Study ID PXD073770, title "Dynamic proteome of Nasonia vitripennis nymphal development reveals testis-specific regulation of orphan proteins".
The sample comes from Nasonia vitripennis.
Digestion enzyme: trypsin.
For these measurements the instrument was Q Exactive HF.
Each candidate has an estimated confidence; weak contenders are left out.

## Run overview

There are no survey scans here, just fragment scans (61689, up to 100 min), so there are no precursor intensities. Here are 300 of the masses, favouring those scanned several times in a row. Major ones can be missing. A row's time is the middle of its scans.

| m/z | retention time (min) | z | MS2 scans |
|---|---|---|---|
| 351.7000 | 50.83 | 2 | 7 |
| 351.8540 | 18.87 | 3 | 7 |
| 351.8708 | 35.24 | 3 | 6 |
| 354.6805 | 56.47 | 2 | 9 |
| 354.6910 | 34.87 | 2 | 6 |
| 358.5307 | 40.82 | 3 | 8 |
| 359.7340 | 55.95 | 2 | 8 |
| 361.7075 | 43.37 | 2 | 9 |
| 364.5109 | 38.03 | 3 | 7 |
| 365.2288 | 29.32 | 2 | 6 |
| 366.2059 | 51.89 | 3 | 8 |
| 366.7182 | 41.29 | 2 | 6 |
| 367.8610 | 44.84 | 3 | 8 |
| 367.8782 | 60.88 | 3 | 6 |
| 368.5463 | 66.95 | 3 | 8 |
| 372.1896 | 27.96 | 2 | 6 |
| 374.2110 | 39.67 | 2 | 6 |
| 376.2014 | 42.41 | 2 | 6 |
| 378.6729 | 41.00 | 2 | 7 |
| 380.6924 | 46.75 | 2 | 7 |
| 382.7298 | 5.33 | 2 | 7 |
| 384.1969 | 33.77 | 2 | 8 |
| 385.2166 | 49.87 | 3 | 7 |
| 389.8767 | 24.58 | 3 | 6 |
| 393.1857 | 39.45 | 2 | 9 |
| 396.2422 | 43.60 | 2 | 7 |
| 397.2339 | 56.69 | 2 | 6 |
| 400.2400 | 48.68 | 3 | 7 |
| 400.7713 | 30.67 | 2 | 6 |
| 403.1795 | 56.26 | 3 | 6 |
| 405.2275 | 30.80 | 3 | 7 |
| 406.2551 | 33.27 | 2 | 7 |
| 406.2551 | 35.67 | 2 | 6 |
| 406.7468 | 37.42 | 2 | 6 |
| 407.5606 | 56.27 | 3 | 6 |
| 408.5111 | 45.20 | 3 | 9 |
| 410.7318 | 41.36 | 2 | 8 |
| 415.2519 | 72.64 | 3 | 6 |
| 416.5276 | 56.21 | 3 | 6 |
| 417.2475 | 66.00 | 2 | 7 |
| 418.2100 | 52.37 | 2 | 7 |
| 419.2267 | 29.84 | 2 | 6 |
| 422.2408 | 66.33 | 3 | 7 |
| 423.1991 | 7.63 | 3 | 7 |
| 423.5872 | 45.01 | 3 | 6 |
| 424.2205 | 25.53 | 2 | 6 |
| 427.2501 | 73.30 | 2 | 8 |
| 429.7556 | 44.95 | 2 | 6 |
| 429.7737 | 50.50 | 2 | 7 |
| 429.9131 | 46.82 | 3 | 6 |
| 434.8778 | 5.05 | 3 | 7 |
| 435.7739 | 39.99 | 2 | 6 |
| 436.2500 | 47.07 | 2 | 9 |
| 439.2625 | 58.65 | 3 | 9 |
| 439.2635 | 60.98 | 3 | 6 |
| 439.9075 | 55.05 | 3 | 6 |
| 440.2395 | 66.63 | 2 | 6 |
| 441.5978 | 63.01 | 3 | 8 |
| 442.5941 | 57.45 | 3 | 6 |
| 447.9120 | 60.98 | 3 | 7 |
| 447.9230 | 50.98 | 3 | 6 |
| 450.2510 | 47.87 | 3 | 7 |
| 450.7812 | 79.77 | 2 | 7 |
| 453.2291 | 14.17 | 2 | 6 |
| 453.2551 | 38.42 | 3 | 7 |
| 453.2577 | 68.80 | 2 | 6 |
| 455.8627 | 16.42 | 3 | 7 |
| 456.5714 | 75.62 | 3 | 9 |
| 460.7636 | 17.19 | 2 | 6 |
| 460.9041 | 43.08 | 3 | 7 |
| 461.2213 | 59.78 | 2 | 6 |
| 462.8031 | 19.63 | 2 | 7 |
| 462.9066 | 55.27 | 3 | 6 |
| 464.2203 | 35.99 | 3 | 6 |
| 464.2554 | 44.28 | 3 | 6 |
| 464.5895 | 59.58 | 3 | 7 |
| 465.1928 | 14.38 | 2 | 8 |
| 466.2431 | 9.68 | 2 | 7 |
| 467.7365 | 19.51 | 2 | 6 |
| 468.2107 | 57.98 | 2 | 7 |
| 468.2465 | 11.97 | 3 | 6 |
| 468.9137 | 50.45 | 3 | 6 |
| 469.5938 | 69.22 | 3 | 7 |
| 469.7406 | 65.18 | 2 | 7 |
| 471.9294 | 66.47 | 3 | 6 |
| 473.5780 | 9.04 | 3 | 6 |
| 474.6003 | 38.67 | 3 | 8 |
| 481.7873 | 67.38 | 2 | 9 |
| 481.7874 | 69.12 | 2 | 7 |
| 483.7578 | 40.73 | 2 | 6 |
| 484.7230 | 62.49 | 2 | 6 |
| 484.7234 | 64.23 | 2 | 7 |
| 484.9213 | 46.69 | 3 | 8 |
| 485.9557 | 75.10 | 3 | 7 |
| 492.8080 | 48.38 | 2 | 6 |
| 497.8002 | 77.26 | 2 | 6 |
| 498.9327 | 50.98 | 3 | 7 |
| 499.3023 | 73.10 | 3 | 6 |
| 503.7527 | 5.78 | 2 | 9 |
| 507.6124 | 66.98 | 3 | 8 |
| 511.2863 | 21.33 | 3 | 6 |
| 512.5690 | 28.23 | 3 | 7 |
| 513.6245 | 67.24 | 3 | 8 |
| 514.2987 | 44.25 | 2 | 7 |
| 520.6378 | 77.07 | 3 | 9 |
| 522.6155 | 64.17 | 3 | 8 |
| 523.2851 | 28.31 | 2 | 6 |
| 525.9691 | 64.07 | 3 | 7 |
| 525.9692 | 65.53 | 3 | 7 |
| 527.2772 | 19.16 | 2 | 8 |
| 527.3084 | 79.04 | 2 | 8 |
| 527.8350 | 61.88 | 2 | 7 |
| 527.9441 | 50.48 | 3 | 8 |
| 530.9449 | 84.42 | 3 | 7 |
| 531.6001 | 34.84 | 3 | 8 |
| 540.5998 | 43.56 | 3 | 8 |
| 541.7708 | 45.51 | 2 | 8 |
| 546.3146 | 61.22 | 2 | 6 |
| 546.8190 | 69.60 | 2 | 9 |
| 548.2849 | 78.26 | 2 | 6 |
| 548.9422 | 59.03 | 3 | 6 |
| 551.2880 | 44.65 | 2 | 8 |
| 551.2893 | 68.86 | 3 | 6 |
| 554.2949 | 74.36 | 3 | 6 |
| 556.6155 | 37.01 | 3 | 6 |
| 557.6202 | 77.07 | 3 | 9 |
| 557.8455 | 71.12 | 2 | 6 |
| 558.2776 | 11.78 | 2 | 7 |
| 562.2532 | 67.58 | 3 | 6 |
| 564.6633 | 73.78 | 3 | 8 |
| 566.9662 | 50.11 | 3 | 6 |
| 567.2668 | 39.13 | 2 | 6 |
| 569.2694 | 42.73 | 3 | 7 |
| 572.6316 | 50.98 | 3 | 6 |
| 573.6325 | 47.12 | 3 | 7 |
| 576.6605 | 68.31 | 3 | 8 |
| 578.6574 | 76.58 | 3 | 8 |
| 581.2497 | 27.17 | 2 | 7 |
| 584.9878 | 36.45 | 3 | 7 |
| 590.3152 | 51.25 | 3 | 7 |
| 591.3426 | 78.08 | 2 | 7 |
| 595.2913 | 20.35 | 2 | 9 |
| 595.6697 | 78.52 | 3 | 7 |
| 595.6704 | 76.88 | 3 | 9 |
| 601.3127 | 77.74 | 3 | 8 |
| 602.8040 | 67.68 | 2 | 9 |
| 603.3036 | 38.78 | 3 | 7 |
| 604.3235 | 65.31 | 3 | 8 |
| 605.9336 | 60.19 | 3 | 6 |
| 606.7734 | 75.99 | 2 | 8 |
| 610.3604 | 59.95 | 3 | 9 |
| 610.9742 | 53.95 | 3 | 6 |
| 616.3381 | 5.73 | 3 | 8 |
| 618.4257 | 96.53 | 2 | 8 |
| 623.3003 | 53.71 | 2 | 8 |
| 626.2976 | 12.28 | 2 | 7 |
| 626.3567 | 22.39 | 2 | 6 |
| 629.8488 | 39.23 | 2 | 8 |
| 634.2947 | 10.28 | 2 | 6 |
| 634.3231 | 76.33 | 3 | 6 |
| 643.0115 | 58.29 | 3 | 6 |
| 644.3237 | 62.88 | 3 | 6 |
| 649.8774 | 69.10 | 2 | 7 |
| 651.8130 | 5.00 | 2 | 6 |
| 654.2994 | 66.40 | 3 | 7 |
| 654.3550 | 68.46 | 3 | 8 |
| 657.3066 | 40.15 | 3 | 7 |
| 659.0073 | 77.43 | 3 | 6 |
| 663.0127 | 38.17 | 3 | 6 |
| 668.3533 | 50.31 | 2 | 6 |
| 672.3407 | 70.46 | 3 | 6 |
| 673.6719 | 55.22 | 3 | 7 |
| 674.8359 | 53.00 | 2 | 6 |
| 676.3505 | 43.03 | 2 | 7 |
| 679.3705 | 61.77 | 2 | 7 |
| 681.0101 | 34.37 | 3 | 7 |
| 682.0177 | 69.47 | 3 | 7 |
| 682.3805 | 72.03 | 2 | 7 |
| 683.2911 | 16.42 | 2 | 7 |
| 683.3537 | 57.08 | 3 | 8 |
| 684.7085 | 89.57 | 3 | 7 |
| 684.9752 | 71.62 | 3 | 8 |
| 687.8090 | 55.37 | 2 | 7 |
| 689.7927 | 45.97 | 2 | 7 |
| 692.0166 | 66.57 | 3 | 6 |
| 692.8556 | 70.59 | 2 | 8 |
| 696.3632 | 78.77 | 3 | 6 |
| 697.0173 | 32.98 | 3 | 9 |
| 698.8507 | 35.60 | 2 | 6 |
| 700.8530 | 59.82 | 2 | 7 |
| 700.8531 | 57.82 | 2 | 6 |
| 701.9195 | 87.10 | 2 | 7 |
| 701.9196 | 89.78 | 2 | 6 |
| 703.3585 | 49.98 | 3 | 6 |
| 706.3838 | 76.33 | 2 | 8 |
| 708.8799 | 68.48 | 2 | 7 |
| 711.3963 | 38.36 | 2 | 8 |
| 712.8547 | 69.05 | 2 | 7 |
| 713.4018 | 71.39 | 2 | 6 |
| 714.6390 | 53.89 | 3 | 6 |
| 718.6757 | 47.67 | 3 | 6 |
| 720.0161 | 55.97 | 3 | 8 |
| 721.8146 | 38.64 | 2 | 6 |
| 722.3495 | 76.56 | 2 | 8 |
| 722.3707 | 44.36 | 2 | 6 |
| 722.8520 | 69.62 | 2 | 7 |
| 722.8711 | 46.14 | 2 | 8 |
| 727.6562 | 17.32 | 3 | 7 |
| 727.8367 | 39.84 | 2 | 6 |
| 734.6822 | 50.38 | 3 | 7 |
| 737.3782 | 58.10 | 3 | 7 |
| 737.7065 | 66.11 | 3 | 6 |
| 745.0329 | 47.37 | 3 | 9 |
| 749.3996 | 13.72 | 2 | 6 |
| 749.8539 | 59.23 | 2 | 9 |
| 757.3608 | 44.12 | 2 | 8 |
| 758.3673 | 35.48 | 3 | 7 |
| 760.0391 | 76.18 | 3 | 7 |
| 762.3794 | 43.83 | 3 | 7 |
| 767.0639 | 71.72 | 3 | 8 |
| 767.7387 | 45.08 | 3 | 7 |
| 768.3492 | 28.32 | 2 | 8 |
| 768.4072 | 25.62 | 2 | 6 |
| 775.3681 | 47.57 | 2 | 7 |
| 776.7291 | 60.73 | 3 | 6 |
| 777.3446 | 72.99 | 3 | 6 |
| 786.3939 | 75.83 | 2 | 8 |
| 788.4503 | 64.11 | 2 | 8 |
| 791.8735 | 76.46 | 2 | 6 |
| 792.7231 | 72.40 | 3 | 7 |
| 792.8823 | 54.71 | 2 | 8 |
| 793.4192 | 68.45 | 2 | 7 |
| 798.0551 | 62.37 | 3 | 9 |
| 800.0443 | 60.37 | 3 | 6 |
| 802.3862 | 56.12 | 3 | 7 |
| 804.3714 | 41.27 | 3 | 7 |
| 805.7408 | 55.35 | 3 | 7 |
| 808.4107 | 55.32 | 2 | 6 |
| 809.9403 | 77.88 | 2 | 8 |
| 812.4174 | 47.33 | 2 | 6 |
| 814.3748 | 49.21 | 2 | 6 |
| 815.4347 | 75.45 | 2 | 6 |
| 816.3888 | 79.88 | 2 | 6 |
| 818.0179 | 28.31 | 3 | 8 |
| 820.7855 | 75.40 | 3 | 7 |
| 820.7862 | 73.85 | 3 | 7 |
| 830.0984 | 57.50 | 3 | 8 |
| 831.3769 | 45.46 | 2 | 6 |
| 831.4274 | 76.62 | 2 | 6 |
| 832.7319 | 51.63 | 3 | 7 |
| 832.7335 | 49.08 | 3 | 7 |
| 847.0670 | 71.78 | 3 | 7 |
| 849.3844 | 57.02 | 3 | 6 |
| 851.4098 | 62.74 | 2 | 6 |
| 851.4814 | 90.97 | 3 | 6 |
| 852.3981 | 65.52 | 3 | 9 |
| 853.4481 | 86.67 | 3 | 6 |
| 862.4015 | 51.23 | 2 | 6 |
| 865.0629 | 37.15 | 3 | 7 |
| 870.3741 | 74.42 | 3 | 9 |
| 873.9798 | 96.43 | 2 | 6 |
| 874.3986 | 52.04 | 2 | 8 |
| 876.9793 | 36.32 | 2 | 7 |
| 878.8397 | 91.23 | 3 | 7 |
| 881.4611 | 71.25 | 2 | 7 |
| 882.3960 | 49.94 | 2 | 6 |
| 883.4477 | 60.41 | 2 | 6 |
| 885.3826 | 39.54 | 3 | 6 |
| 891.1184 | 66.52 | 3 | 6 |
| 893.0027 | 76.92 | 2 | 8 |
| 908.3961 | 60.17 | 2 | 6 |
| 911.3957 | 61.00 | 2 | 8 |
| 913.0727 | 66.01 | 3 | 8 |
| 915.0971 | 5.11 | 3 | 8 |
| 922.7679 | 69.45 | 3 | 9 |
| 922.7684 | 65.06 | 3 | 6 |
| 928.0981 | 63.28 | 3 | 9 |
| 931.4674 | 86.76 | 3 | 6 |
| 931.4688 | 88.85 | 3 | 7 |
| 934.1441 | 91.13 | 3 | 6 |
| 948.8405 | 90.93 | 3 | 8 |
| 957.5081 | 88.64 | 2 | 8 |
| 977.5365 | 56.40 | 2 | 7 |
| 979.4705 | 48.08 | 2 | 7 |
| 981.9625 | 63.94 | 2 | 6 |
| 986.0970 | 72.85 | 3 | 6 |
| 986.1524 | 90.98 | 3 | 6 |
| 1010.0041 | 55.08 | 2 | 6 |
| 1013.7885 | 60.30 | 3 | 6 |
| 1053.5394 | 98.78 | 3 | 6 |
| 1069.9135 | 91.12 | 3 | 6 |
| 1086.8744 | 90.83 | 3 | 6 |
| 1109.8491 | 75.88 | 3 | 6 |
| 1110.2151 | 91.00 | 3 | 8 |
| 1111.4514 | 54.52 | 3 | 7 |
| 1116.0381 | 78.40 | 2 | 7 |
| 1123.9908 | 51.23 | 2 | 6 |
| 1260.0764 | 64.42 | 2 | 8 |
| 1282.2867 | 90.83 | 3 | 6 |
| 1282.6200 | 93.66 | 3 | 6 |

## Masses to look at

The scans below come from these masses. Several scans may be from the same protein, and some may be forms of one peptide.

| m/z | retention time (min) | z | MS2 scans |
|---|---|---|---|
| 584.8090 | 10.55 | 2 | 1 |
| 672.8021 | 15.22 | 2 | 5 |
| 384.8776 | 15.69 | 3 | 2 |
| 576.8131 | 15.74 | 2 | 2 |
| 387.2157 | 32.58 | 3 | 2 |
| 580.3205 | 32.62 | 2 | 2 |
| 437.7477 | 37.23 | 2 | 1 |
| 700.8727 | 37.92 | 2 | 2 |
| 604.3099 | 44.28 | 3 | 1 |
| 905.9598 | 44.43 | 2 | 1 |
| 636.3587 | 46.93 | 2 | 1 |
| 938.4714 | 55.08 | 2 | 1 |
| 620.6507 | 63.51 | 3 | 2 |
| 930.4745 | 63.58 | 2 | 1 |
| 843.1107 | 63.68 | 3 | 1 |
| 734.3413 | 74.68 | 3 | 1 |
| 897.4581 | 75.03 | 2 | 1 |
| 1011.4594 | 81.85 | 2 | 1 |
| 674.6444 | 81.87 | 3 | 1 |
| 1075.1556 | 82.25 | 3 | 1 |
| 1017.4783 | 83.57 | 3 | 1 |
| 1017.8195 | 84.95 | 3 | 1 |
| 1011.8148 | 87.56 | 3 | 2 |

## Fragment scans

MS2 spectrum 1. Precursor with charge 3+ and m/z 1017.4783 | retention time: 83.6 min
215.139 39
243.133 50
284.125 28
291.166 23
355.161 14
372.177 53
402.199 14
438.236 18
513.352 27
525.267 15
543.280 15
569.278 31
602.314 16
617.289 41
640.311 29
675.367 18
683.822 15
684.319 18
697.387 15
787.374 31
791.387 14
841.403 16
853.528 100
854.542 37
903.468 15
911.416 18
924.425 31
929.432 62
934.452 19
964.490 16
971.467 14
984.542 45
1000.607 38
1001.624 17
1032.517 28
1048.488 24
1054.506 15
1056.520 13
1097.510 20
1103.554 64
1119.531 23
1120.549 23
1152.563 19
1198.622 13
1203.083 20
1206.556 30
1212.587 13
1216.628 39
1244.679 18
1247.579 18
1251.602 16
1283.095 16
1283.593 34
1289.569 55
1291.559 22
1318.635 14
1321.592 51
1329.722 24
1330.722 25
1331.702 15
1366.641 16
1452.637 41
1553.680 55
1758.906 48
Potential peptides: {"IEELC[Carbamidomethyl]TGAAYC[Carbamidomethyl]QFM[Oxidation]DMLFPGSVPLKR as its M+1 isotope": "50%", "IEELC[Carbamidomethyl]TGAAYC[Carbamidomethyl]QFMDM[Oxidation]LFPGSVPLKR as its M+1 isotope": "40%"}
Explained peaks, assuming the first: 513.352 is y4, 853.528 is y8, 1000.607 is y9, 971.467 is y16++, 1152.563 is y20++, 1203.083 is y21++, 1283.095 is y22++, 243.133 is b2, 372.177 is b3, 215.139 is a2, 438.236 is int. PGSVP, 1283.593 is y22++ 13C

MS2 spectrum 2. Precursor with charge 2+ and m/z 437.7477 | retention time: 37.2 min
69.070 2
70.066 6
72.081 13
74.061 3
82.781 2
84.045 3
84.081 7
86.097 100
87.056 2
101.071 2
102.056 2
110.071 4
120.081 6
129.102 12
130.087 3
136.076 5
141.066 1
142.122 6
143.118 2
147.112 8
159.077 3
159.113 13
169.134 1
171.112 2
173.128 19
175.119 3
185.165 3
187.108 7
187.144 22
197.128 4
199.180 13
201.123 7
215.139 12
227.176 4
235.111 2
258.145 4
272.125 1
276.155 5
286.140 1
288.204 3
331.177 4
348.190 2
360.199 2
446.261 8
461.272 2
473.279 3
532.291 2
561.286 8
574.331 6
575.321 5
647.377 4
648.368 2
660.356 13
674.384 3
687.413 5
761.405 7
Potential peptides: {"ITVDGLEK": "99%"}
Explained peaks: 147.112 is y1, 276.155 is y2, 446.261 is y4, 561.286 is y5, 660.356 is y6, 761.405 is y7, 215.139 is b2, 129.102 is y1-H2O, 130.087 is y1-NH3, 258.145 is y2-H2O, 197.128 is b2-H2O, 187.144 is a2, 143.118 is int. GL-CO, 171.112 is int. GL, 173.128 is int. TV-CO, 201.123 is int. TV, 272.125 is int. VDG, 286.140 is int. DGL, 72.081 is Imm-V, 74.061 is Imm-T, 84.045 is Imm-E-H2O, 84.081 is Imm-K-NH3, 86.097 is Imm-L/I, 102.056 is Imm-E

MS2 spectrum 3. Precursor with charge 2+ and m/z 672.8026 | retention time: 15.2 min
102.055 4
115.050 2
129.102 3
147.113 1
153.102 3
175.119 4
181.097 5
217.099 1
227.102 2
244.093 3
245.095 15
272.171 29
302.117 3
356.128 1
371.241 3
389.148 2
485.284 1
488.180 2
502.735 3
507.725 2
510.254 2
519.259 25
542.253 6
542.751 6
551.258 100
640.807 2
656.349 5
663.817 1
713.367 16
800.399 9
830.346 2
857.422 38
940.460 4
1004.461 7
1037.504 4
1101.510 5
Potential peptides: {"GGEPM[Oxidation]GSGGNNVPR": "99%"}
Explained peaks: 175.119 is y1, 272.171 is y2, 371.241 is y3, 485.284 is y4, 656.349 is y6, 713.367 is y7, 800.399 is y8, 857.422 is y9, 1004.461 is y10, 502.735 is y10++, 1101.510 is y11, 551.258 is y11++, 115.050 is b2, 244.093 is b3, 488.180 is b5, 940.460 is y10-CH4SO, 519.259 is y11-CH4SO++, 542.253 is y11-H2O++, 542.751 is y11-NH3++, 640.807 is precursor-CH4SO++, 217.099 is int. PM[Oxidation]-CO, 227.102 is int. EP, 245.095 is int. PM[Oxidation], 302.117 is int. PM[Oxidation]G, 389.148 is int. PM[Oxidation]GS, 102.055 is Imm-E

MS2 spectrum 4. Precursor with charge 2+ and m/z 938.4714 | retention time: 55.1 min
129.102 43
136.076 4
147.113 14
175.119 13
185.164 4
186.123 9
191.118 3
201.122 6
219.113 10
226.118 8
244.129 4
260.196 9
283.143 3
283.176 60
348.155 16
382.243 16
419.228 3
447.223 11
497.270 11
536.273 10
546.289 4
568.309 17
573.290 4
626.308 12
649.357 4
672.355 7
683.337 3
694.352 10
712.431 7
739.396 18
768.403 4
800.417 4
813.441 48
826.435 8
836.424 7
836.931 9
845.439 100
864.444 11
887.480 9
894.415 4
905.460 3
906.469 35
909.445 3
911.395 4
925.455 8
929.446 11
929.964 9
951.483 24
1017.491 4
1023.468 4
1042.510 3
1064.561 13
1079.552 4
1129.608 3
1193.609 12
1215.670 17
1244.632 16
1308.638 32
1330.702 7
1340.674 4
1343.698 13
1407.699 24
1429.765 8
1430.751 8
Potential peptides: {"GEPGKVDELSSQIM[Oxidation]ELK": "99%"}
Explained peaks: 147.113 is y1, 260.196 is y2, 536.273 is y4, 649.357 is y5, 864.444 is y7, 951.483 is y8, 1064.561 is y9, 1193.609 is y10, 1308.638 is y11, 1407.699 is y12, 768.403 is y13++, 845.439 is y15++, 568.309 is b6, 683.337 is b7, 925.455 is b9, 1340.674 is b13, 129.102 is y1-H2O, 887.480 is y8-CH4SO, 1129.608 is y10-CH4SO, 1244.632 is y11-CH4SO, 1343.698 is y12-CH4SO, 813.441 is y15-CH4SO++, 836.424 is y15-H2O++, 836.931 is y15-NH3++, 906.469 is precursor-CH4SO++, 929.964 is precursor-NH3++, 283.176 is int. PGK, 382.243 is int. PGKV, 497.270 is int. PGKVD

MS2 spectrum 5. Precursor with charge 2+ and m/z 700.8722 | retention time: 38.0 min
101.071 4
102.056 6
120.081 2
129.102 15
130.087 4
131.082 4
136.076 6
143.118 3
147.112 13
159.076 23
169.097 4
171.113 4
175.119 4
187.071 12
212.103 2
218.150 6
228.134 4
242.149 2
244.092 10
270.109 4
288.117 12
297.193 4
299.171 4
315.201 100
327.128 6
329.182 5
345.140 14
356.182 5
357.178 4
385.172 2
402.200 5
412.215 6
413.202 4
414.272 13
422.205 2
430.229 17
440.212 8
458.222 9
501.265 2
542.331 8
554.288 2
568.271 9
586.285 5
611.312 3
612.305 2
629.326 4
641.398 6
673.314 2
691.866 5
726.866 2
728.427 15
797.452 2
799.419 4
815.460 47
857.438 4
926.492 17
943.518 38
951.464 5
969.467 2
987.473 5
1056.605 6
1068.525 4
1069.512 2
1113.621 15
Potential peptides: {"TGEGLQSSVQVPAK": "99%"}
Explained peaks: 147.112 is y1, 218.150 is y2, 315.201 is y3, 414.272 is y4, 542.331 is y5, 641.398 is y6, 728.427 is y7, 815.460 is y8, 943.518 is y9, 1056.605 is y10, 1113.621 is y11, 159.076 is b2, 288.117 is b3, 345.140 is b4, 458.222 is b5, 586.285 is b6, 673.314 is b7, 987.473 is b10, 129.102 is y1-H2O, 130.087 is y1-NH3, 297.193 is y3-H2O, 797.452 is y8-H2O, 926.492 is y9-NH3, 270.109 is b3-H2O, 327.128 is b4-H2O, 440.212 is b5-H2O, 568.271 is b6-H2O, 969.467 is b10-H2O, 1068.525 is b11-H2O, 1069.512 is b11-NH3, 131.082 is a2, 430.229 is a5, 691.866 is precursor-H2O++, 143.118 is int. GL-CO, 169.097 is int. PA, 171.113 is int. GL, 187.071 is int. GE, 228.134 is int. VQ, 242.149 is int. LQ, 244.092 is int. GEG, 299.171 is int. GLQ, 329.182 is int. LQS, 357.178 is int. GEGL, 402.200 is int. QSSV, 101.071 is Imm-Q, 102.056 is Imm-E

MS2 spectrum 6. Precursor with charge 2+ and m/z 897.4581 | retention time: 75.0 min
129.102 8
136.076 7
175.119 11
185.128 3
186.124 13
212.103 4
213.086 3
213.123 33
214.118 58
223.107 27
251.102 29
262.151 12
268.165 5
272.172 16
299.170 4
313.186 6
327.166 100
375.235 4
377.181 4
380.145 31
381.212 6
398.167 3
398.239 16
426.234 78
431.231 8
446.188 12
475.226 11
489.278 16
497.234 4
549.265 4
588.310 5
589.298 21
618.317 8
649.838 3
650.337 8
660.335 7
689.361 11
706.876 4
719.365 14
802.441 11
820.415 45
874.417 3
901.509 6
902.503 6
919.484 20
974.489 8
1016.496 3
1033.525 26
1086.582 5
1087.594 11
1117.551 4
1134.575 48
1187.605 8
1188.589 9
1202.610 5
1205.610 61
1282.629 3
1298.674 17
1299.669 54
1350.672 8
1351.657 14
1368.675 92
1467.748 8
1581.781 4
Potential peptides: {"[Acetyl]-AVNVYATNVTTENLSR": "99%"}
Explained peaks: 175.119 is y1, 262.151 is y2, 375.235 is y3, 489.278 is y4, 618.317 is y5, 719.365 is y6, 820.415 is y7, 919.484 is y8, 1033.525 is y9, 1134.575 is y10, 1205.610 is y11, 1368.675 is y12, 1467.748 is y13, 1581.781 is y14, 213.123 is b2, 327.166 is b3, 426.234 is b4, 589.298 is b5, 660.335 is b6, 974.489 is b9, 1016.496 is y9-NH3, 1117.551 is y10-NH3, 1187.605 is y11-H2O, 1188.589 is y11-NH3, 1350.672 is y12-H2O, 1351.657 is y12-NH3, 185.128 is a2, 299.170 is a3, 398.239 is a4, 186.124 is int. VN-CO, 214.118 is int. VN, 313.186 is int. VNV, 377.181 is int. NVY, 446.188 is int. TTEN, 136.076 is Imm-Y

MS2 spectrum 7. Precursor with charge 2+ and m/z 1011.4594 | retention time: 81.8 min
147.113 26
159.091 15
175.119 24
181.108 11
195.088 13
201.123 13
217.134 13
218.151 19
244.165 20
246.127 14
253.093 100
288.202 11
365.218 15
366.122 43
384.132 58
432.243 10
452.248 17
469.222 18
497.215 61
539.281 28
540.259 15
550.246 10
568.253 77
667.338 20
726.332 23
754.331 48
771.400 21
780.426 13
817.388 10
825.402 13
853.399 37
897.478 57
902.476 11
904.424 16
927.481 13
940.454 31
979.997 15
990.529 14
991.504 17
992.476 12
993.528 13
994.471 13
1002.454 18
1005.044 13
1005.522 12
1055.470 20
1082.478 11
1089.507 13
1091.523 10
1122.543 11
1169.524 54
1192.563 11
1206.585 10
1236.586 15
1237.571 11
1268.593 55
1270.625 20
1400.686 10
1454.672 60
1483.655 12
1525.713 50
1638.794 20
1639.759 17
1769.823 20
Potential peptides: {"HDMLAWVNDC[Carbamidomethyl]LQSSFAK": "99%"}
Explained peaks: 147.113 is y1, 218.151 is y2, 365.218 is y3, 452.248 is y4, 539.281 is y5, 667.338 is y6, 780.426 is y7, 940.454 is y8, 1055.470 is y9, 1169.524 is y10, 1268.593 is y11, 1454.672 is y12, 1525.713 is y13, 1638.794 is y14, 1769.823 is y15, 253.093 is b2, 384.132 is b3, 497.215 is b4, 568.253 is b5, 754.331 is b6, 853.399 is b7, 1082.478 is b9, 1483.655 is b12, 201.123 is y2-NH3, 366.122 is b3-H2O, 550.246 is b5-H2O, 469.222 is a4, 540.259 is a5, 825.402 is a7, 1002.454 is precursor-H2O++, 159.091 is Imm-W

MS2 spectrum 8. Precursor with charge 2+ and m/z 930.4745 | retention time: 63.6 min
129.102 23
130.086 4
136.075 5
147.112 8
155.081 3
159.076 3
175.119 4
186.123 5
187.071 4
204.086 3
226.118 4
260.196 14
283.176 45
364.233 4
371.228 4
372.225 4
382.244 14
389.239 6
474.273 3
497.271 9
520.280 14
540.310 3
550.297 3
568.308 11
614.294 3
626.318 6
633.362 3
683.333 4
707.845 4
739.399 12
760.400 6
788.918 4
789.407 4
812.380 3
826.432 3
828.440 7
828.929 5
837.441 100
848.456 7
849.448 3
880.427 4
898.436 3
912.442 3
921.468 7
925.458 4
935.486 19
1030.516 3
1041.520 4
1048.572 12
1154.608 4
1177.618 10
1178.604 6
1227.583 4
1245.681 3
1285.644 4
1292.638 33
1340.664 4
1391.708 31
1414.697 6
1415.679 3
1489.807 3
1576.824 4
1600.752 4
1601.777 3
Compared with scan 4, this peptide measures about 15.99 Da lighter. Shared peaks include that scan's b6, b7, b9, b13, y1 and y2. Moved by the same mass: that scan's y4 to 520.280, y5 to 633.362, y7 to 848.456, y8 to 935.486, y9 to 1048.572.
Potential peptides: {"GEPGKVDELSSQIMELK": "99%"}
Explained peaks: 147.112 is y1, 260.196 is y2, 389.239 is y3, 520.280 is y4, 633.362 is y5, 848.456 is y7, 935.486 is y8, 1048.572 is y9, 1177.618 is y10, 1292.638 is y11, 1391.708 is y12, 760.400 is y13++, 1576.824 is y14, 788.918 is y14++, 837.441 is y15++, 187.071 is b2, 568.308 is b6, 683.333 is b7, 812.380 is b8, 925.458 is b9, 1227.583 is b12, 614.294 is b12++, 1340.664 is b13, 1600.752 is b15, 129.102 is y1-H2O, 130.086 is y1-NH3, 371.228 is y3-H2O, 828.440 is y15-H2O++, 828.929 is y15-NH3++, 550.297 is b6-H2O, 159.076 is a2, 540.310 is a6, 921.468 is precursor-H2O++, 155.081 is int. PG, 186.123 is int. GK, 283.176 is int. PGK, 382.244 is int. PGKV, 497.271 is int. PGKVD

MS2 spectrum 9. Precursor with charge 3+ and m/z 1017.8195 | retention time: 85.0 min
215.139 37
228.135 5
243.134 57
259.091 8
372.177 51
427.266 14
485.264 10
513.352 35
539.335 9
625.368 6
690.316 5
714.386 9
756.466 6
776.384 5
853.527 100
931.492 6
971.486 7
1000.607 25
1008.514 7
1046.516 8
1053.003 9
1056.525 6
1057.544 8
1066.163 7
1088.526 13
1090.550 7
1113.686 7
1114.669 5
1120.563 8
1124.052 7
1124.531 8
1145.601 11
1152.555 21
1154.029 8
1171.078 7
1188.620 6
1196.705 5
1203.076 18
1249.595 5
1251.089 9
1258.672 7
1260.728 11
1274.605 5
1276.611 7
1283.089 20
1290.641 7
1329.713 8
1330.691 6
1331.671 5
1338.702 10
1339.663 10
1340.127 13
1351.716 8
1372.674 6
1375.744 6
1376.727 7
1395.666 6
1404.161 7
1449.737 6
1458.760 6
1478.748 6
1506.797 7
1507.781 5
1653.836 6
Potential peptides: {"IEELC[Carbamidomethyl]TGAAYC[Carbamidomethyl]QFMDM[Oxidation]LFPGSVPLKR as its M+2 isotope": "98%"}
Explained peaks: 513.352 is y4, 756.466 is y7, 853.527 is y8, 427.266 is y8++, 1000.607 is y9, 1113.686 is y10, 1260.728 is y11, 1375.744 is y12, 1506.797 is y13, 1653.836 is y14, 971.486 is y16++, 1053.003 is y17++, 1088.526 is y18++, 1124.052 is y19++, 1152.555 is y20++, 1203.076 is y21++, 1283.089 is y22++, 1404.161 is y24++, 243.134 is b2, 372.177 is b3, 485.264 is b4, 1056.525 is y18-CH4SO++, 1120.563 is y20-CH4SO++, 1171.078 is y21-CH4SO++, 1251.089 is y22-CH4SO++, 1395.666 is y24-NH3++, 215.139 is a2, 259.091 is int. EE

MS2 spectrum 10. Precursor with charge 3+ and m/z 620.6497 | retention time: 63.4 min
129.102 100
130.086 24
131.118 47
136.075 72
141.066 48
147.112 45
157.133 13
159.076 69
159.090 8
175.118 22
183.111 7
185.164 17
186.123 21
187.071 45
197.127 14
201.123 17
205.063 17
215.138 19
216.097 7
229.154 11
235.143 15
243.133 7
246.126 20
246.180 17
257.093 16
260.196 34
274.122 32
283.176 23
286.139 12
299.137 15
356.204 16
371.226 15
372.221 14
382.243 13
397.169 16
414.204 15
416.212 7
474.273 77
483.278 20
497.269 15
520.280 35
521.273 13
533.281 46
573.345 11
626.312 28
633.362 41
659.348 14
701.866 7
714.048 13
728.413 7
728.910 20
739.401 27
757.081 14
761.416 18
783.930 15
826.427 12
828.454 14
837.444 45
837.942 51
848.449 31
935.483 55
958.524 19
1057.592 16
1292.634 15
The same neutral mass as scan 8, at another charge and at about the same time. Shared peaks include scan 8's y1, y2, y4, y5, y7, y8, y11 and y15++.
Potential peptides: {"GEPGKVDELSSQIMELK": "99%"}
Explained peaks: 147.112 is y1, 260.196 is y2, 520.280 is y4, 633.362 is y5, 761.416 is y6, 848.449 is y7, 935.483 is y8, 1292.634 is y11, 837.444 is y15++, 187.071 is b2, 129.102 is y1-H2O, 130.086 is y1-NH3, 371.226 is y3-H2O, 416.212 is y7-NH3++, 159.076 is a2, 283.176 is int. PGK, 382.243 is int. PGKV, 497.269 is int. PGKVD, 626.312 is int. PGKVDE, 837.942 is y15++ 13C

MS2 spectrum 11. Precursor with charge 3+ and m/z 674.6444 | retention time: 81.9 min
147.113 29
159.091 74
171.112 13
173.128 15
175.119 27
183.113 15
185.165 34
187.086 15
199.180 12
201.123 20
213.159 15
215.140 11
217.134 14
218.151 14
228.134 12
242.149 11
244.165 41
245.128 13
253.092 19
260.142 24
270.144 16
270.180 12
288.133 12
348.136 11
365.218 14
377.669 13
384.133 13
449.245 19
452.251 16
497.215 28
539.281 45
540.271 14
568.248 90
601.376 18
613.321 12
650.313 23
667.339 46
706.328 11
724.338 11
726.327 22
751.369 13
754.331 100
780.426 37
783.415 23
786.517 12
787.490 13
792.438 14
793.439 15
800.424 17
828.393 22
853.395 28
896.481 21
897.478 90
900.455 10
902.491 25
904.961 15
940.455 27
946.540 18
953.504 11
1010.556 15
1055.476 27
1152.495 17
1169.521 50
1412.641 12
The same neutral mass as scan 7, at another charge and at about the same time. The peaks in common include that scan's y3, y4, y5, y6, y7, y8, y9 and y10.
Potential peptides: {"HDMLAWVNDC[Carbamidomethyl]LQSSFAK": "99%"}
Explained peaks: 147.113 is y1, 218.151 is y2, 365.218 is y3, 183.113 is y3++, 452.251 is y4, 539.281 is y5, 270.144 is y5++, 667.339 is y6, 780.426 is y7, 940.455 is y8, 1055.476 is y9, 1169.521 is y10, 253.092 is b2, 384.133 is b3, 497.215 is b4, 568.248 is b5, 754.331 is b6, 377.669 is b6++, 853.395 is b7, 201.123 is y2-NH3, 650.313 is y6-NH3, 1152.495 is y10-NH3, 242.149 is int. LQ, 159.091 is Imm-W

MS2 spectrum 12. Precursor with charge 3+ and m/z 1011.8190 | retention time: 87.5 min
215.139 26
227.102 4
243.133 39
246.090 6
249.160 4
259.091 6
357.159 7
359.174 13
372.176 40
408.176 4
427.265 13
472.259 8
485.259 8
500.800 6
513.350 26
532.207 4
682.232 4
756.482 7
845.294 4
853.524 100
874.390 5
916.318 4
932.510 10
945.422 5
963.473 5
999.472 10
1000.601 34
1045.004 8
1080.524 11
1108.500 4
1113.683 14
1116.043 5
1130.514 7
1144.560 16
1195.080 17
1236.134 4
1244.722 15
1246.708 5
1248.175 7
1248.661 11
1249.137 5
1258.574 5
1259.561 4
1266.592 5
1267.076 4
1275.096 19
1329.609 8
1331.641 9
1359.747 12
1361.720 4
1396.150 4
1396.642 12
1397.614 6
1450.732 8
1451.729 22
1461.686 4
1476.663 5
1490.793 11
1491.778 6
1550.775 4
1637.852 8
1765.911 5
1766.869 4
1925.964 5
Potential peptides: {"IEELC[Carbamidomethyl]TGAAYC[Carbamidomethyl]QFMDMLFPGSVPLKR": "99%"}
Explained peaks: 513.350 is y4, 756.482 is y7, 853.524 is y8, 427.265 is y8++, 1000.601 is y9, 500.800 is y9++, 1113.683 is y10, 1244.722 is y11, 1359.747 is y12, 1490.793 is y13, 1637.852 is y14, 1765.911 is y15, 1925.964 is y16, 963.473 is y16++, 1045.004 is y17++, 1080.524 is y18++, 1116.043 is y19++, 1144.560 is y20++, 1195.080 is y21++, 1275.096 is y22++, 1331.641 is y23++, 1396.150 is y24++, 243.133 is b2, 372.176 is b3, 485.259 is b4, 874.390 is b8, 945.422 is b9, 1108.500 is b10, 1266.592 is y22-NH3++, 215.139 is a2, 259.091 is int. EE, 532.207 is int. EELC[Carbamidomethyl], 1396.642 is y24++ 13C
Likely interfering peptide: EQASMFAQMGFDGMLFGR (2+, m/z 1011.95): 999.472 is y9, 1130.514 is y10, 1258.574 is y11, 1329.609 is y12

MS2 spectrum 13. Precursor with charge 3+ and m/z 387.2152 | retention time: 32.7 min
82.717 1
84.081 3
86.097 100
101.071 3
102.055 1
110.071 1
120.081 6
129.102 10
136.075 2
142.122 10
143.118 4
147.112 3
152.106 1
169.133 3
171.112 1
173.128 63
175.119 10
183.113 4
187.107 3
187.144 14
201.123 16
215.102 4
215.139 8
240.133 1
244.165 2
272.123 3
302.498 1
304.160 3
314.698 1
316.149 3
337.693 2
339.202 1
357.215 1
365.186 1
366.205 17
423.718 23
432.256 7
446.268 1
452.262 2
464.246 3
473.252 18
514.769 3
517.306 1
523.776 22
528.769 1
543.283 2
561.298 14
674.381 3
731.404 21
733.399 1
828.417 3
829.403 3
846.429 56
Relative to scan 2, this peptide measures about 285.14 Da heavier. Recurring here: scan 2's b2. Moved by the same mass: that scan's y1 to 432.256 (y3 here), y2 to 561.298 (y4 here), y4 to 731.404 (y6 here), y5 to 846.429 (y7 here).
Potential peptides: {"ITVDGLEKER": "99%"}
Explained peaks: 175.119 is y1, 304.160 is y2, 432.256 is y3, 561.298 is y4, 674.381 is y5, 337.693 is y5++, 731.404 is y6, 366.205 is y6++, 846.429 is y7, 423.718 is y7++, 473.252 is y8++, 523.776 is y9++, 215.139 is b2, 543.283 is y4-H2O, 828.417 is y7-H2O, 829.403 is y7-NH3, 464.246 is y8-H2O++, 514.769 is y9-H2O++, 187.144 is a2, 143.118 is int. GL-CO, 171.112 is int. GL, 173.128 is int. TV-CO, 183.113 is int. TV-H2O, 187.107 is int. VD-CO, 201.123 is int. TV, 215.102 is int. VD, 272.123 is int. VDG, 316.149 is int. TVD, 84.081 is Imm-K-NH3, 86.097 is Imm-L/I, 102.055 is Imm-E

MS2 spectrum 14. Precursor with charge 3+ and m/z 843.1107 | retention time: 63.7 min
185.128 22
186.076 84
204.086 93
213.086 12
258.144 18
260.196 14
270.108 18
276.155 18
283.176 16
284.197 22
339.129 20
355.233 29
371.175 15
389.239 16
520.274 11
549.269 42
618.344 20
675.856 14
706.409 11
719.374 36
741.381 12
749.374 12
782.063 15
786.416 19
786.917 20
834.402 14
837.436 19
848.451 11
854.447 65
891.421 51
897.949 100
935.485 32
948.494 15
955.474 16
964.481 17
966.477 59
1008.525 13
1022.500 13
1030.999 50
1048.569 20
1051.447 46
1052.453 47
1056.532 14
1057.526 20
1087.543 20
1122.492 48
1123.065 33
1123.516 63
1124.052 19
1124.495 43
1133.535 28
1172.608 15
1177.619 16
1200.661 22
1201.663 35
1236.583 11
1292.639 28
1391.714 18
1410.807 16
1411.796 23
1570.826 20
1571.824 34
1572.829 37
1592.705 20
Relative to scan 8, this peptide measures about 667.38 Da heavier. The peaks in common include that scan's y4, y7, y8, y9, y10, y11, y12 and y15++. Shifted by that mass: scan 8's b2 to 854.447 (b9 here).
Potential peptides: {"IGGLGNRGEPGKVDELSSQIMELK": "90%"}
Explained peaks: 260.196 is y2, 389.239 is y3, 520.274 is y4, 848.451 is y7, 935.485 is y8, 1048.569 is y9, 1177.619 is y10, 1292.639 is y11, 1391.714 is y12, 837.436 is y15++, 854.447 is b9, 1008.525 is b11, 618.344 is b13++, 675.856 is b14++, 1056.532 is y19-H2O++

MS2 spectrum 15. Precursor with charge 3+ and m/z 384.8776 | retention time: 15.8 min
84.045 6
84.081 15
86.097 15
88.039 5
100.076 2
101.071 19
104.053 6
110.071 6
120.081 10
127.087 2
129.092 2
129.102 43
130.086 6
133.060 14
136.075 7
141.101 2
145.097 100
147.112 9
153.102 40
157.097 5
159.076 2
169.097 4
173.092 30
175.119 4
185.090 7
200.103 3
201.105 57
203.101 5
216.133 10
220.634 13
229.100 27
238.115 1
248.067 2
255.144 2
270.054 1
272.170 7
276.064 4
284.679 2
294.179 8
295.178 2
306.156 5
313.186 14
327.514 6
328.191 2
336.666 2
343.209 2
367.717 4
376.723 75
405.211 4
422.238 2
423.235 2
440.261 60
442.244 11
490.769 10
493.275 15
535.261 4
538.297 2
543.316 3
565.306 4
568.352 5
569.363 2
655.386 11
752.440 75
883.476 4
Potential peptides: {"TAPMPSKPAPR": "99%"}
Explained peaks: 175.119 is y1, 272.170 is y2, 343.209 is y3, 440.261 is y4, 220.634 is y4++, 568.352 is y5, 284.679 is y5++, 655.386 is y6, 752.440 is y7, 376.723 is y7++, 883.476 is y8, 442.244 is y8++, 490.769 is y9++, 327.514 is y9+++, 173.092 is b2, 255.144 is y2-NH3, 423.235 is y4-NH3, 367.717 is y7-H2O++, 145.097 is a2, 141.101 is int. AP-CO, 157.097 is int. PS-CO, 169.097 is int. AP, 185.090 is int. PS, 201.105 is int. PM-CO, 216.133 is int. SK, 229.100 is int. PM, 295.178 is int. PSK-H2O, 313.186 is int. PSK, 84.081 is Imm-K-NH3, 104.053 is Imm-M

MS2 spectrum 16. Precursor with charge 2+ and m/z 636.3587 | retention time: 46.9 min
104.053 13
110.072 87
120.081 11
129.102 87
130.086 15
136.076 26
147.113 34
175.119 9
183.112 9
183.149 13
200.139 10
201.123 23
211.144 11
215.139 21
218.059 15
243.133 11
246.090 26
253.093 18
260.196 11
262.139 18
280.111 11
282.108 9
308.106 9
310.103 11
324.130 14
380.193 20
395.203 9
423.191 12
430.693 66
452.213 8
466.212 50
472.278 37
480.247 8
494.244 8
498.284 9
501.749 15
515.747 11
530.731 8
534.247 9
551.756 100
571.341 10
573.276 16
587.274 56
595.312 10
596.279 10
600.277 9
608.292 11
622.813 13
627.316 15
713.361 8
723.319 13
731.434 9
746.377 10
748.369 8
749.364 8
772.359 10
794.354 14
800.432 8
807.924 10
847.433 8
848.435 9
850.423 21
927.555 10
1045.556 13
Potential peptides: {"MNVDKIVPIDK": "90%"}
Explained peaks: 147.113 is y1, 262.139 is y2, 472.278 is y4, 571.341 is y5, 927.555 is y8, 246.090 is b2, 800.432 is b7, 129.102 is y1-H2O, 130.086 is y1-NH3, 104.053 is Imm-M

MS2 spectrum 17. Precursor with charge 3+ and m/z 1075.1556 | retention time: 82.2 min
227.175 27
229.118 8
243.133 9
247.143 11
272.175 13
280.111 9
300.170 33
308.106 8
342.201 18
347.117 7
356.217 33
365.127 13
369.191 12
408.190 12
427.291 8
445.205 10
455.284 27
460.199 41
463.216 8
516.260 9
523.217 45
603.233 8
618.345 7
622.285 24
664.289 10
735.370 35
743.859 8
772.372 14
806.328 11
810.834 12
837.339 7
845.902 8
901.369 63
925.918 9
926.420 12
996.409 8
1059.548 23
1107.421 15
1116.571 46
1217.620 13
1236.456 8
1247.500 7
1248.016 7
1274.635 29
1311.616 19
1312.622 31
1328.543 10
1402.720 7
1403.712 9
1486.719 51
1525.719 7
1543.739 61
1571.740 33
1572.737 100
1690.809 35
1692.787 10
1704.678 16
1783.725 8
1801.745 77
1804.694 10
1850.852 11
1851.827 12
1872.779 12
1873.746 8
Potential peptides: {"ILEVLYATEDGFAPPEEIEGEDHEDDKY": "90%"}
Explained peaks: 806.328 is y6, 1107.421 is y9, 1236.456 is y10, 1704.678 is y14, 1801.745 is y15, 901.369 is y15++, 1872.779 is y16, 1328.543 is y23++, 227.175 is b2, 356.217 is b3, 455.284 is b4, 1783.725 is y15-H2O, 427.291 is a4, 342.201 is int. LEV

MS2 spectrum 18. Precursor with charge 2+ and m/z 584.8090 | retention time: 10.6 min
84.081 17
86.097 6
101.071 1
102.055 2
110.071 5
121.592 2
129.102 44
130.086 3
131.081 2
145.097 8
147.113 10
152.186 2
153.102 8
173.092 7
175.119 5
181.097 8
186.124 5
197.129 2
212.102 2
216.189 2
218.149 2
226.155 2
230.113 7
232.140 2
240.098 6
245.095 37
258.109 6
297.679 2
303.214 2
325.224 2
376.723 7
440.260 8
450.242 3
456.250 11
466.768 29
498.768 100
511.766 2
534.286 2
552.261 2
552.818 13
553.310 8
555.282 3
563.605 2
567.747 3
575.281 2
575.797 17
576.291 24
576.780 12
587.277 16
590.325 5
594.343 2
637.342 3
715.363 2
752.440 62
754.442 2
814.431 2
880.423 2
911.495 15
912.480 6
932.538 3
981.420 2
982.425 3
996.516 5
Compared with scan 15, this peptide measures about 15.99 Da heavier. Shared peaks include that scan's b2, y1, y4, y7 and y7++. Shifted by that mass, divided by the ion's charge: scan 15's y8++ to 450.242, y9++ to 498.768.
Potential peptides: {"TAPM[Oxidation]PSKPAPR": "98%"}
Explained peaks: 175.119 is y1, 440.260 is y4, 752.440 is y7, 376.723 is y7++, 450.242 is y8++, 498.768 is y9++, 534.286 is y10++, 173.092 is b2, 466.768 is y9-CH4SO++, 880.423 is b9-NH3, 145.097 is a2, 576.291 is precursor-NH3++, 226.155 is int. KP, 245.095 is int. PM[Oxidation], 84.081 is Imm-K-NH3

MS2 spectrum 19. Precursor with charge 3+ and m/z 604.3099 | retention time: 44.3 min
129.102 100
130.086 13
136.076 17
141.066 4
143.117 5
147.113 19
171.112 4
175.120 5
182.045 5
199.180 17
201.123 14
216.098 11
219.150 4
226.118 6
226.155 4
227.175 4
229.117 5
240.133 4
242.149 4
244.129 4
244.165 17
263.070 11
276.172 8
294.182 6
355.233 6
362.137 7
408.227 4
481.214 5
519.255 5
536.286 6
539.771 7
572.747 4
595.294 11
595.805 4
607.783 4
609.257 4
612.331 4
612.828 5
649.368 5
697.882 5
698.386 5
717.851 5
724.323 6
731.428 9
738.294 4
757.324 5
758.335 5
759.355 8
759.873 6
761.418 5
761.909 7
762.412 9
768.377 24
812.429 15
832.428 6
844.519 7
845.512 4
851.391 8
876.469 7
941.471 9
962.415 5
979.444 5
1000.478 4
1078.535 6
Potential peptides: {"FKTNLEHEYIQNFK": "99%"}
Explained peaks: 147.113 is y1, 294.182 is y2, 408.227 is y3, 536.286 is y4, 649.368 is y5, 812.429 is y6, 941.471 is y7, 1078.535 is y8, 539.771 is y8++, 717.851 is y11++, 768.377 is y12++, 832.428 is y13++, 276.172 is b2, 129.102 is y1-H2O, 130.086 is y1-NH3, 519.255 is y4-NH3, 595.294 is y9-H2O++, 759.873 is y12-NH3++, 136.076 is Imm-Y

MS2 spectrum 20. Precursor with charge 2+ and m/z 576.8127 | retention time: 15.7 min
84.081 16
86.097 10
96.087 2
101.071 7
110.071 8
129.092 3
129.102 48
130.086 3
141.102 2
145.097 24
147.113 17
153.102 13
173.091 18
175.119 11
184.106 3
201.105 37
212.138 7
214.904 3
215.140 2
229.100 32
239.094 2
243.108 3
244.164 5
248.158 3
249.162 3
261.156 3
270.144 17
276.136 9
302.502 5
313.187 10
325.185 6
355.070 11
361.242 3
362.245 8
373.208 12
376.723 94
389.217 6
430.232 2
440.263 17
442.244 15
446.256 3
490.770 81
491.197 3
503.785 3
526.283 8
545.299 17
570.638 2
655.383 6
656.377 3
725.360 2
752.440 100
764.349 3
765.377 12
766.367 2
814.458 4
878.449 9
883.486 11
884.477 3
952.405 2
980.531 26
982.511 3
Same neutral mass as scan 15, at another charge and at about the same time. Shared peaks include scan 15's y1, y4, y6, y7, y7++, y8, y8++ and y9++.
Potential peptides: {"TAPMPSKPAPR": "99%"}
Explained peaks: 175.119 is y1, 440.263 is y4, 655.383 is y6, 752.440 is y7, 376.723 is y7++, 883.486 is y8, 442.244 is y8++, 980.531 is y9, 490.770 is y9++, 526.283 is y10++, 173.091 is b2, 270.144 is b3, 145.097 is a2, 201.105 is int. PM-CO, 229.100 is int. PM, 313.187 is int. PSK, 84.081 is Imm-K-NH3

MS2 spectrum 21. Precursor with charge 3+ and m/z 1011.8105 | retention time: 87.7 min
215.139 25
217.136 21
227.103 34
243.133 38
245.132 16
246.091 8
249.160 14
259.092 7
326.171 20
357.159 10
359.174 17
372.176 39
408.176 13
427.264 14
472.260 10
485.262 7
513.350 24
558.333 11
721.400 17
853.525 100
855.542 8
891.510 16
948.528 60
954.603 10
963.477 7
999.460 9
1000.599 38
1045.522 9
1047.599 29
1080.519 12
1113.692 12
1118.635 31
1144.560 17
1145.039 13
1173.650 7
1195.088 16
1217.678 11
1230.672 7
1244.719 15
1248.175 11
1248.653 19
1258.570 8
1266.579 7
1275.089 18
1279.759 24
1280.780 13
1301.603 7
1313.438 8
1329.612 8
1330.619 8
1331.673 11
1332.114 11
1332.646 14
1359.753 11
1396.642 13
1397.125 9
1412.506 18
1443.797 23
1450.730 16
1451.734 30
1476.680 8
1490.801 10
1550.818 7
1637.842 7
The same precursor as scan 12 and at about the same time. Shared peaks include that scan's y12, y13, y14, y16++, y18++, y20++, y21++ and y22++.
Potential peptides: {"IEELC[Carbamidomethyl]TGAAYC[Carbamidomethyl]QFMDMLFPGSVPLKR": "90%"}
Explained peaks: 513.350 is y4, 853.525 is y8, 427.264 is y8++, 1000.599 is y9, 1113.692 is y10, 1244.719 is y11, 1359.753 is y12, 1490.801 is y13, 1637.842 is y14, 963.477 is y16++, 1080.519 is y18++, 1144.560 is y20++, 1195.088 is y21++, 1275.089 is y22++, 243.133 is b2, 372.176 is b3, 485.262 is b4, 1266.579 is y22-NH3++, 215.139 is a2

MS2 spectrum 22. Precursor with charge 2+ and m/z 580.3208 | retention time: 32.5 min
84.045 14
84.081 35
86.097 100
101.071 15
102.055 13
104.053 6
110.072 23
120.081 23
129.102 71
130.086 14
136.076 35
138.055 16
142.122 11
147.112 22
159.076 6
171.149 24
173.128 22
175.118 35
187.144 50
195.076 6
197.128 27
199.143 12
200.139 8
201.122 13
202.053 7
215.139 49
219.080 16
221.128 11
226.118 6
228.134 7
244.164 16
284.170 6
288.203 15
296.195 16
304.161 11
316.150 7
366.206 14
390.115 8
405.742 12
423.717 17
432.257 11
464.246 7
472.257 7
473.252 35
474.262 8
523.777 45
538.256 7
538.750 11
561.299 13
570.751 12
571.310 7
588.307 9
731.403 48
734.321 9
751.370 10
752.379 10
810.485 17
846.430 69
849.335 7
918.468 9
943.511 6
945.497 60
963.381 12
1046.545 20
The same neutral mass as scan 13, in a different charge state and at about the same time. The peaks in common include scan 13's y3, y4, y6, y6++, y7, y7++, y8++ and y9++.
Potential peptides: {"ITVDGLEKER": "99%"}
Explained peaks: 175.118 is y1, 304.161 is y2, 432.257 is y3, 561.299 is y4, 731.403 is y6, 366.206 is y6++, 846.430 is y7, 423.717 is y7++, 945.497 is y8, 473.252 is y8++, 1046.545 is y9, 523.777 is y9++, 215.139 is b2, 464.246 is y8-H2O++, 197.128 is b2-H2O, 296.195 is b3-H2O, 187.144 is a2, 571.310 is precursor-H2O++, 173.128 is int. TV-CO, 201.122 is int. TV, 316.150 is int. TVD, 84.045 is Imm-E-H2O, 84.081 is Imm-K-NH3, 86.097 is Imm-L/I, 102.055 is Imm-E

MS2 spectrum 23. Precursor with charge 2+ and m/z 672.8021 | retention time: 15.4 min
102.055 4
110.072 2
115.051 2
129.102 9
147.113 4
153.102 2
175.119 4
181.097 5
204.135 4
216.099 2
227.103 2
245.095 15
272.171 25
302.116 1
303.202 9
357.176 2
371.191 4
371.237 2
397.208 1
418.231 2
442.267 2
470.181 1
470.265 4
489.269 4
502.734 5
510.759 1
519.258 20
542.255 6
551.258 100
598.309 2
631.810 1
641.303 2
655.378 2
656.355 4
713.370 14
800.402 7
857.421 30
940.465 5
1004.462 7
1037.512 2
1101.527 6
The same precursor as scan 3 and at about the same time. Shared peaks include that scan's y6, y7, y8, y9, y10, y10++, y11 and y11++.
Potential peptides: {"GGEPM[Oxidation]GSGGNNVPR": "99%"}
Explained peaks: 175.119 is y1, 272.171 is y2, 371.237 is y3, 656.355 is y6, 713.370 is y7, 800.402 is y8, 857.421 is y9, 1004.462 is y10, 502.734 is y10++, 1101.527 is y11, 551.258 is y11++, 115.051 is b2, 940.465 is y10-CH4SO, 1037.512 is y11-CH4SO, 519.258 is y11-CH4SO++, 542.255 is y11-H2O++, 216.099 is a3, 227.103 is int. EP, 245.095 is int. PM[Oxidation], 302.116 is int. PM[Oxidation]G, 102.055 is Imm-E

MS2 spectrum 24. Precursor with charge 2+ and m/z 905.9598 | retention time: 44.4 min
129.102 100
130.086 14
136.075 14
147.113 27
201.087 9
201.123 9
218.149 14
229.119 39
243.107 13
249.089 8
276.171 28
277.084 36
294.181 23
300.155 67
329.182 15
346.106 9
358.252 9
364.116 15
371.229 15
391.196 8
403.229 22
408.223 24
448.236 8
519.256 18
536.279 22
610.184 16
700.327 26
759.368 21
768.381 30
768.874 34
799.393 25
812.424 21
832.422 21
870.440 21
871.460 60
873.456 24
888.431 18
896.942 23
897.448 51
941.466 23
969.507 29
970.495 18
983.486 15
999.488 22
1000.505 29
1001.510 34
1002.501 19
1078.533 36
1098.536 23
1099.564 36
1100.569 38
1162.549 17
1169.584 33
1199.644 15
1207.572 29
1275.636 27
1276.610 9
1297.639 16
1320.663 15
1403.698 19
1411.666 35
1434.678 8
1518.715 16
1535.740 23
Same neutral mass as scan 19, at another charge and at about the same time. The peaks in common include scan 19's y2, y3, y4, y6, y7, y8, y12++ and y13++.
Potential peptides: {"FKTNLEHEYIQNFK": "99%"}
Explained peaks: 147.113 is y1, 294.181 is y2, 408.223 is y3, 536.279 is y4, 812.424 is y6, 941.466 is y7, 1078.533 is y8, 1207.572 is y9, 1320.663 is y10, 1434.678 is y11, 1535.740 is y12, 768.381 is y12++, 832.422 is y13++, 276.171 is b2, 870.440 is b7, 999.488 is b8, 1162.549 is b9, 1275.636 is b10, 1403.698 is b11, 759.368 is b12++, 129.102 is y1-H2O, 130.086 is y1-NH3, 391.196 is y3-NH3, 519.256 is y4-NH3, 1518.715 is y12-NH3, 896.942 is precursor-H2O++, 897.448 is precursor-NH3++, 329.182 is int. TNL, 136.075 is Imm-Y
Likely interfering peptide: VEAVNQAEGIVHDTEAK (2+, m/z 905.45): 218.149 is y2, 229.119 is b2, 300.155 is b3, 448.236 is y4, 700.327 is y6, 799.393 is y7, 1098.536 is y10, 1169.584 is y11, 1297.639 is y12

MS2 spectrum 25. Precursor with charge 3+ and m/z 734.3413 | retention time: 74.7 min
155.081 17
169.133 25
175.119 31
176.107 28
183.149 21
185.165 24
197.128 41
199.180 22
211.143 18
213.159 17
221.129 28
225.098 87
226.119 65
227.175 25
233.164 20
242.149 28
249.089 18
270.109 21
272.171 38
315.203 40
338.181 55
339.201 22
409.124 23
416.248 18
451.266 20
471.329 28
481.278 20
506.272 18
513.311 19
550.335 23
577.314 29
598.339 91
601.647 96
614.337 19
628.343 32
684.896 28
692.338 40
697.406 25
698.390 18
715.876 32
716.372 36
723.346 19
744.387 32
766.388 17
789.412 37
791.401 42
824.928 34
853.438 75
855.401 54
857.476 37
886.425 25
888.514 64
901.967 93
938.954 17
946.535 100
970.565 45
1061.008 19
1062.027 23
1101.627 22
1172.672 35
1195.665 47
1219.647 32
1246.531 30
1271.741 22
Potential peptides: {"KFFDANYSGTDVYDALAM[Oxidation]R as its M+1 isotope": "90%"}
Explained peaks: 175.119 is y1, 506.272 is y4, 577.314 is y5, 692.338 is y6, 855.401 is y7, 723.346 is b6, 886.425 is b7, 1246.531 is b11, 513.311 is y5-CH4SO, 628.343 is y6-CH4SO, 791.401 is y7-CH4SO

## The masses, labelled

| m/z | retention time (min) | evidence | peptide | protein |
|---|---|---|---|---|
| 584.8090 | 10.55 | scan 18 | TAPM[Oxidation]PSKPAPR | Microtubule-associated protein RP/EB family member 1 (A0A7M7HB47) |
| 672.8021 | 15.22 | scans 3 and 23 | GGEPM[Oxidation]GSGGNNVPR | Microtubule-associated protein RP/EB family member 1 (A0A7M7HB47) |
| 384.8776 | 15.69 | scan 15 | TAPMPSKPAPR | Microtubule-associated protein RP/EB family member 1 (A0A7M7HB47) |
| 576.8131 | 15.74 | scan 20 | TAPMPSKPAPR | Microtubule-associated protein RP/EB family member 1 (A0A7M7HB47) |
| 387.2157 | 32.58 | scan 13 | ITVDGLEKER | Microtubule-associated protein RP/EB family member 1 (A0A7M7HB47) |
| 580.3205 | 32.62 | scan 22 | ITVDGLEKER | Microtubule-associated protein RP/EB family member 1 (A0A7M7HB47) |
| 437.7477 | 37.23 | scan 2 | ITVDGLEK | Microtubule-associated protein RP/EB family member 1 (A0A7M7HB47) |
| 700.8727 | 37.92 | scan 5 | TGEGLQSSVQVPAK | Microtubule-associated protein RP/EB family member 1 (A0A7M7HB47) |
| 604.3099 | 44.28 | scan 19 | FKTNLEHEYIQNFK | Microtubule-associated protein RP/EB family member 1 (A0A7M7HB47) |
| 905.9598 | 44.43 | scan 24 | FKTNLEHEYIQNFK | Microtubule-associated protein RP/EB family member 1 (A0A7M7HB47) |
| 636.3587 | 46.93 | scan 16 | MNVDKIVPIDK | Microtubule-associated protein RP/EB family member 1 (A0A7M7HB47) |
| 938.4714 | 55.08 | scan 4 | GEPGKVDELSSQIM[Oxidation]ELK | Microtubule-associated protein RP/EB family member 1 (A0A7M7HB47) |
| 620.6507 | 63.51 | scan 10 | GEPGKVDELSSQIMELK | Microtubule-associated protein RP/EB family member 1 (A0A7M7HB47) |
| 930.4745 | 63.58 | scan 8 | GEPGKVDELSSQIMELK | Microtubule-associated protein RP/EB family member 1 (A0A7M7HB47) |
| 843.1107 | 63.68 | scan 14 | IGGLGNRGEPGKVDELSSQIMELK | Microtubule-associated protein RP/EB family member 1 (A0A7M7HB47) |
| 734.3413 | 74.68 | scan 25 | KFFDANYSGTDVYDALAM[Oxidation]R as its M+1 isotope | Microtubule-associated protein RP/EB family member 1 (A0A7M7HB47) |
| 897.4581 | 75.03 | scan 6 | [Acetyl]-AVNVYATNVTTENLSR | Microtubule-associated protein RP/EB family member 1 (A0A7M7HB47) |
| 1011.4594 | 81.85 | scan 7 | HDMLAWVNDC[Carbamidomethyl]LQSSFAK | Microtubule-associated protein RP/EB family member 1 (A0A7M7HB47) |
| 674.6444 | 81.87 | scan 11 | HDMLAWVNDC[Carbamidomethyl]LQSSFAK | Microtubule-associated protein RP/EB family member 1 (A0A7M7HB47) |
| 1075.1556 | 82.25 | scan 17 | ILEVLYATEDGFAPPEEIEGEDHEDDKY | Microtubule-associated protein RP/EB family member 1 (A0A7M7HB47) |
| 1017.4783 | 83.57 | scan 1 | IEELC[Carbamidomethyl]TGAAYC[Carbamidomethyl]QFM[Oxidation]DMLFPGSVPLKR as its M+1 isotope (site uncertain) | Microtubule-associated protein RP/EB family member 1 (A0A7M7HB47) |
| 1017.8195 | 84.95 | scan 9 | IEELC[Carbamidomethyl]TGAAYC[Carbamidomethyl]QFMDM[Oxidation]LFPGSVPLKR as its M+2 isotope | Microtubule-associated protein RP/EB family member 1 (A0A7M7HB47) |
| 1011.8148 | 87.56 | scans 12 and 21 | IEELC[Carbamidomethyl]TGAAYC[Carbamidomethyl]QFMDMLFPGSVPLKR | Microtubule-associated protein RP/EB family member 1 (A0A7M7HB47) |

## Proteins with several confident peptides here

- Scans 1, 2, 3, 4, 5, 6, 7, 8, 9, 10, 11, 12, 13, 14, 15, 16, 17, 18, 19, 20, 21, 22, 23, 24 and 25: 14 peptides of Microtubule-associated protein RP/EB family member 1 (100116194, A0A7M7HB47). These scans cover residues 2-60, 63-76, 85-95, 113-145, 153-177, 195-228 and 257-284 of its 284 residues.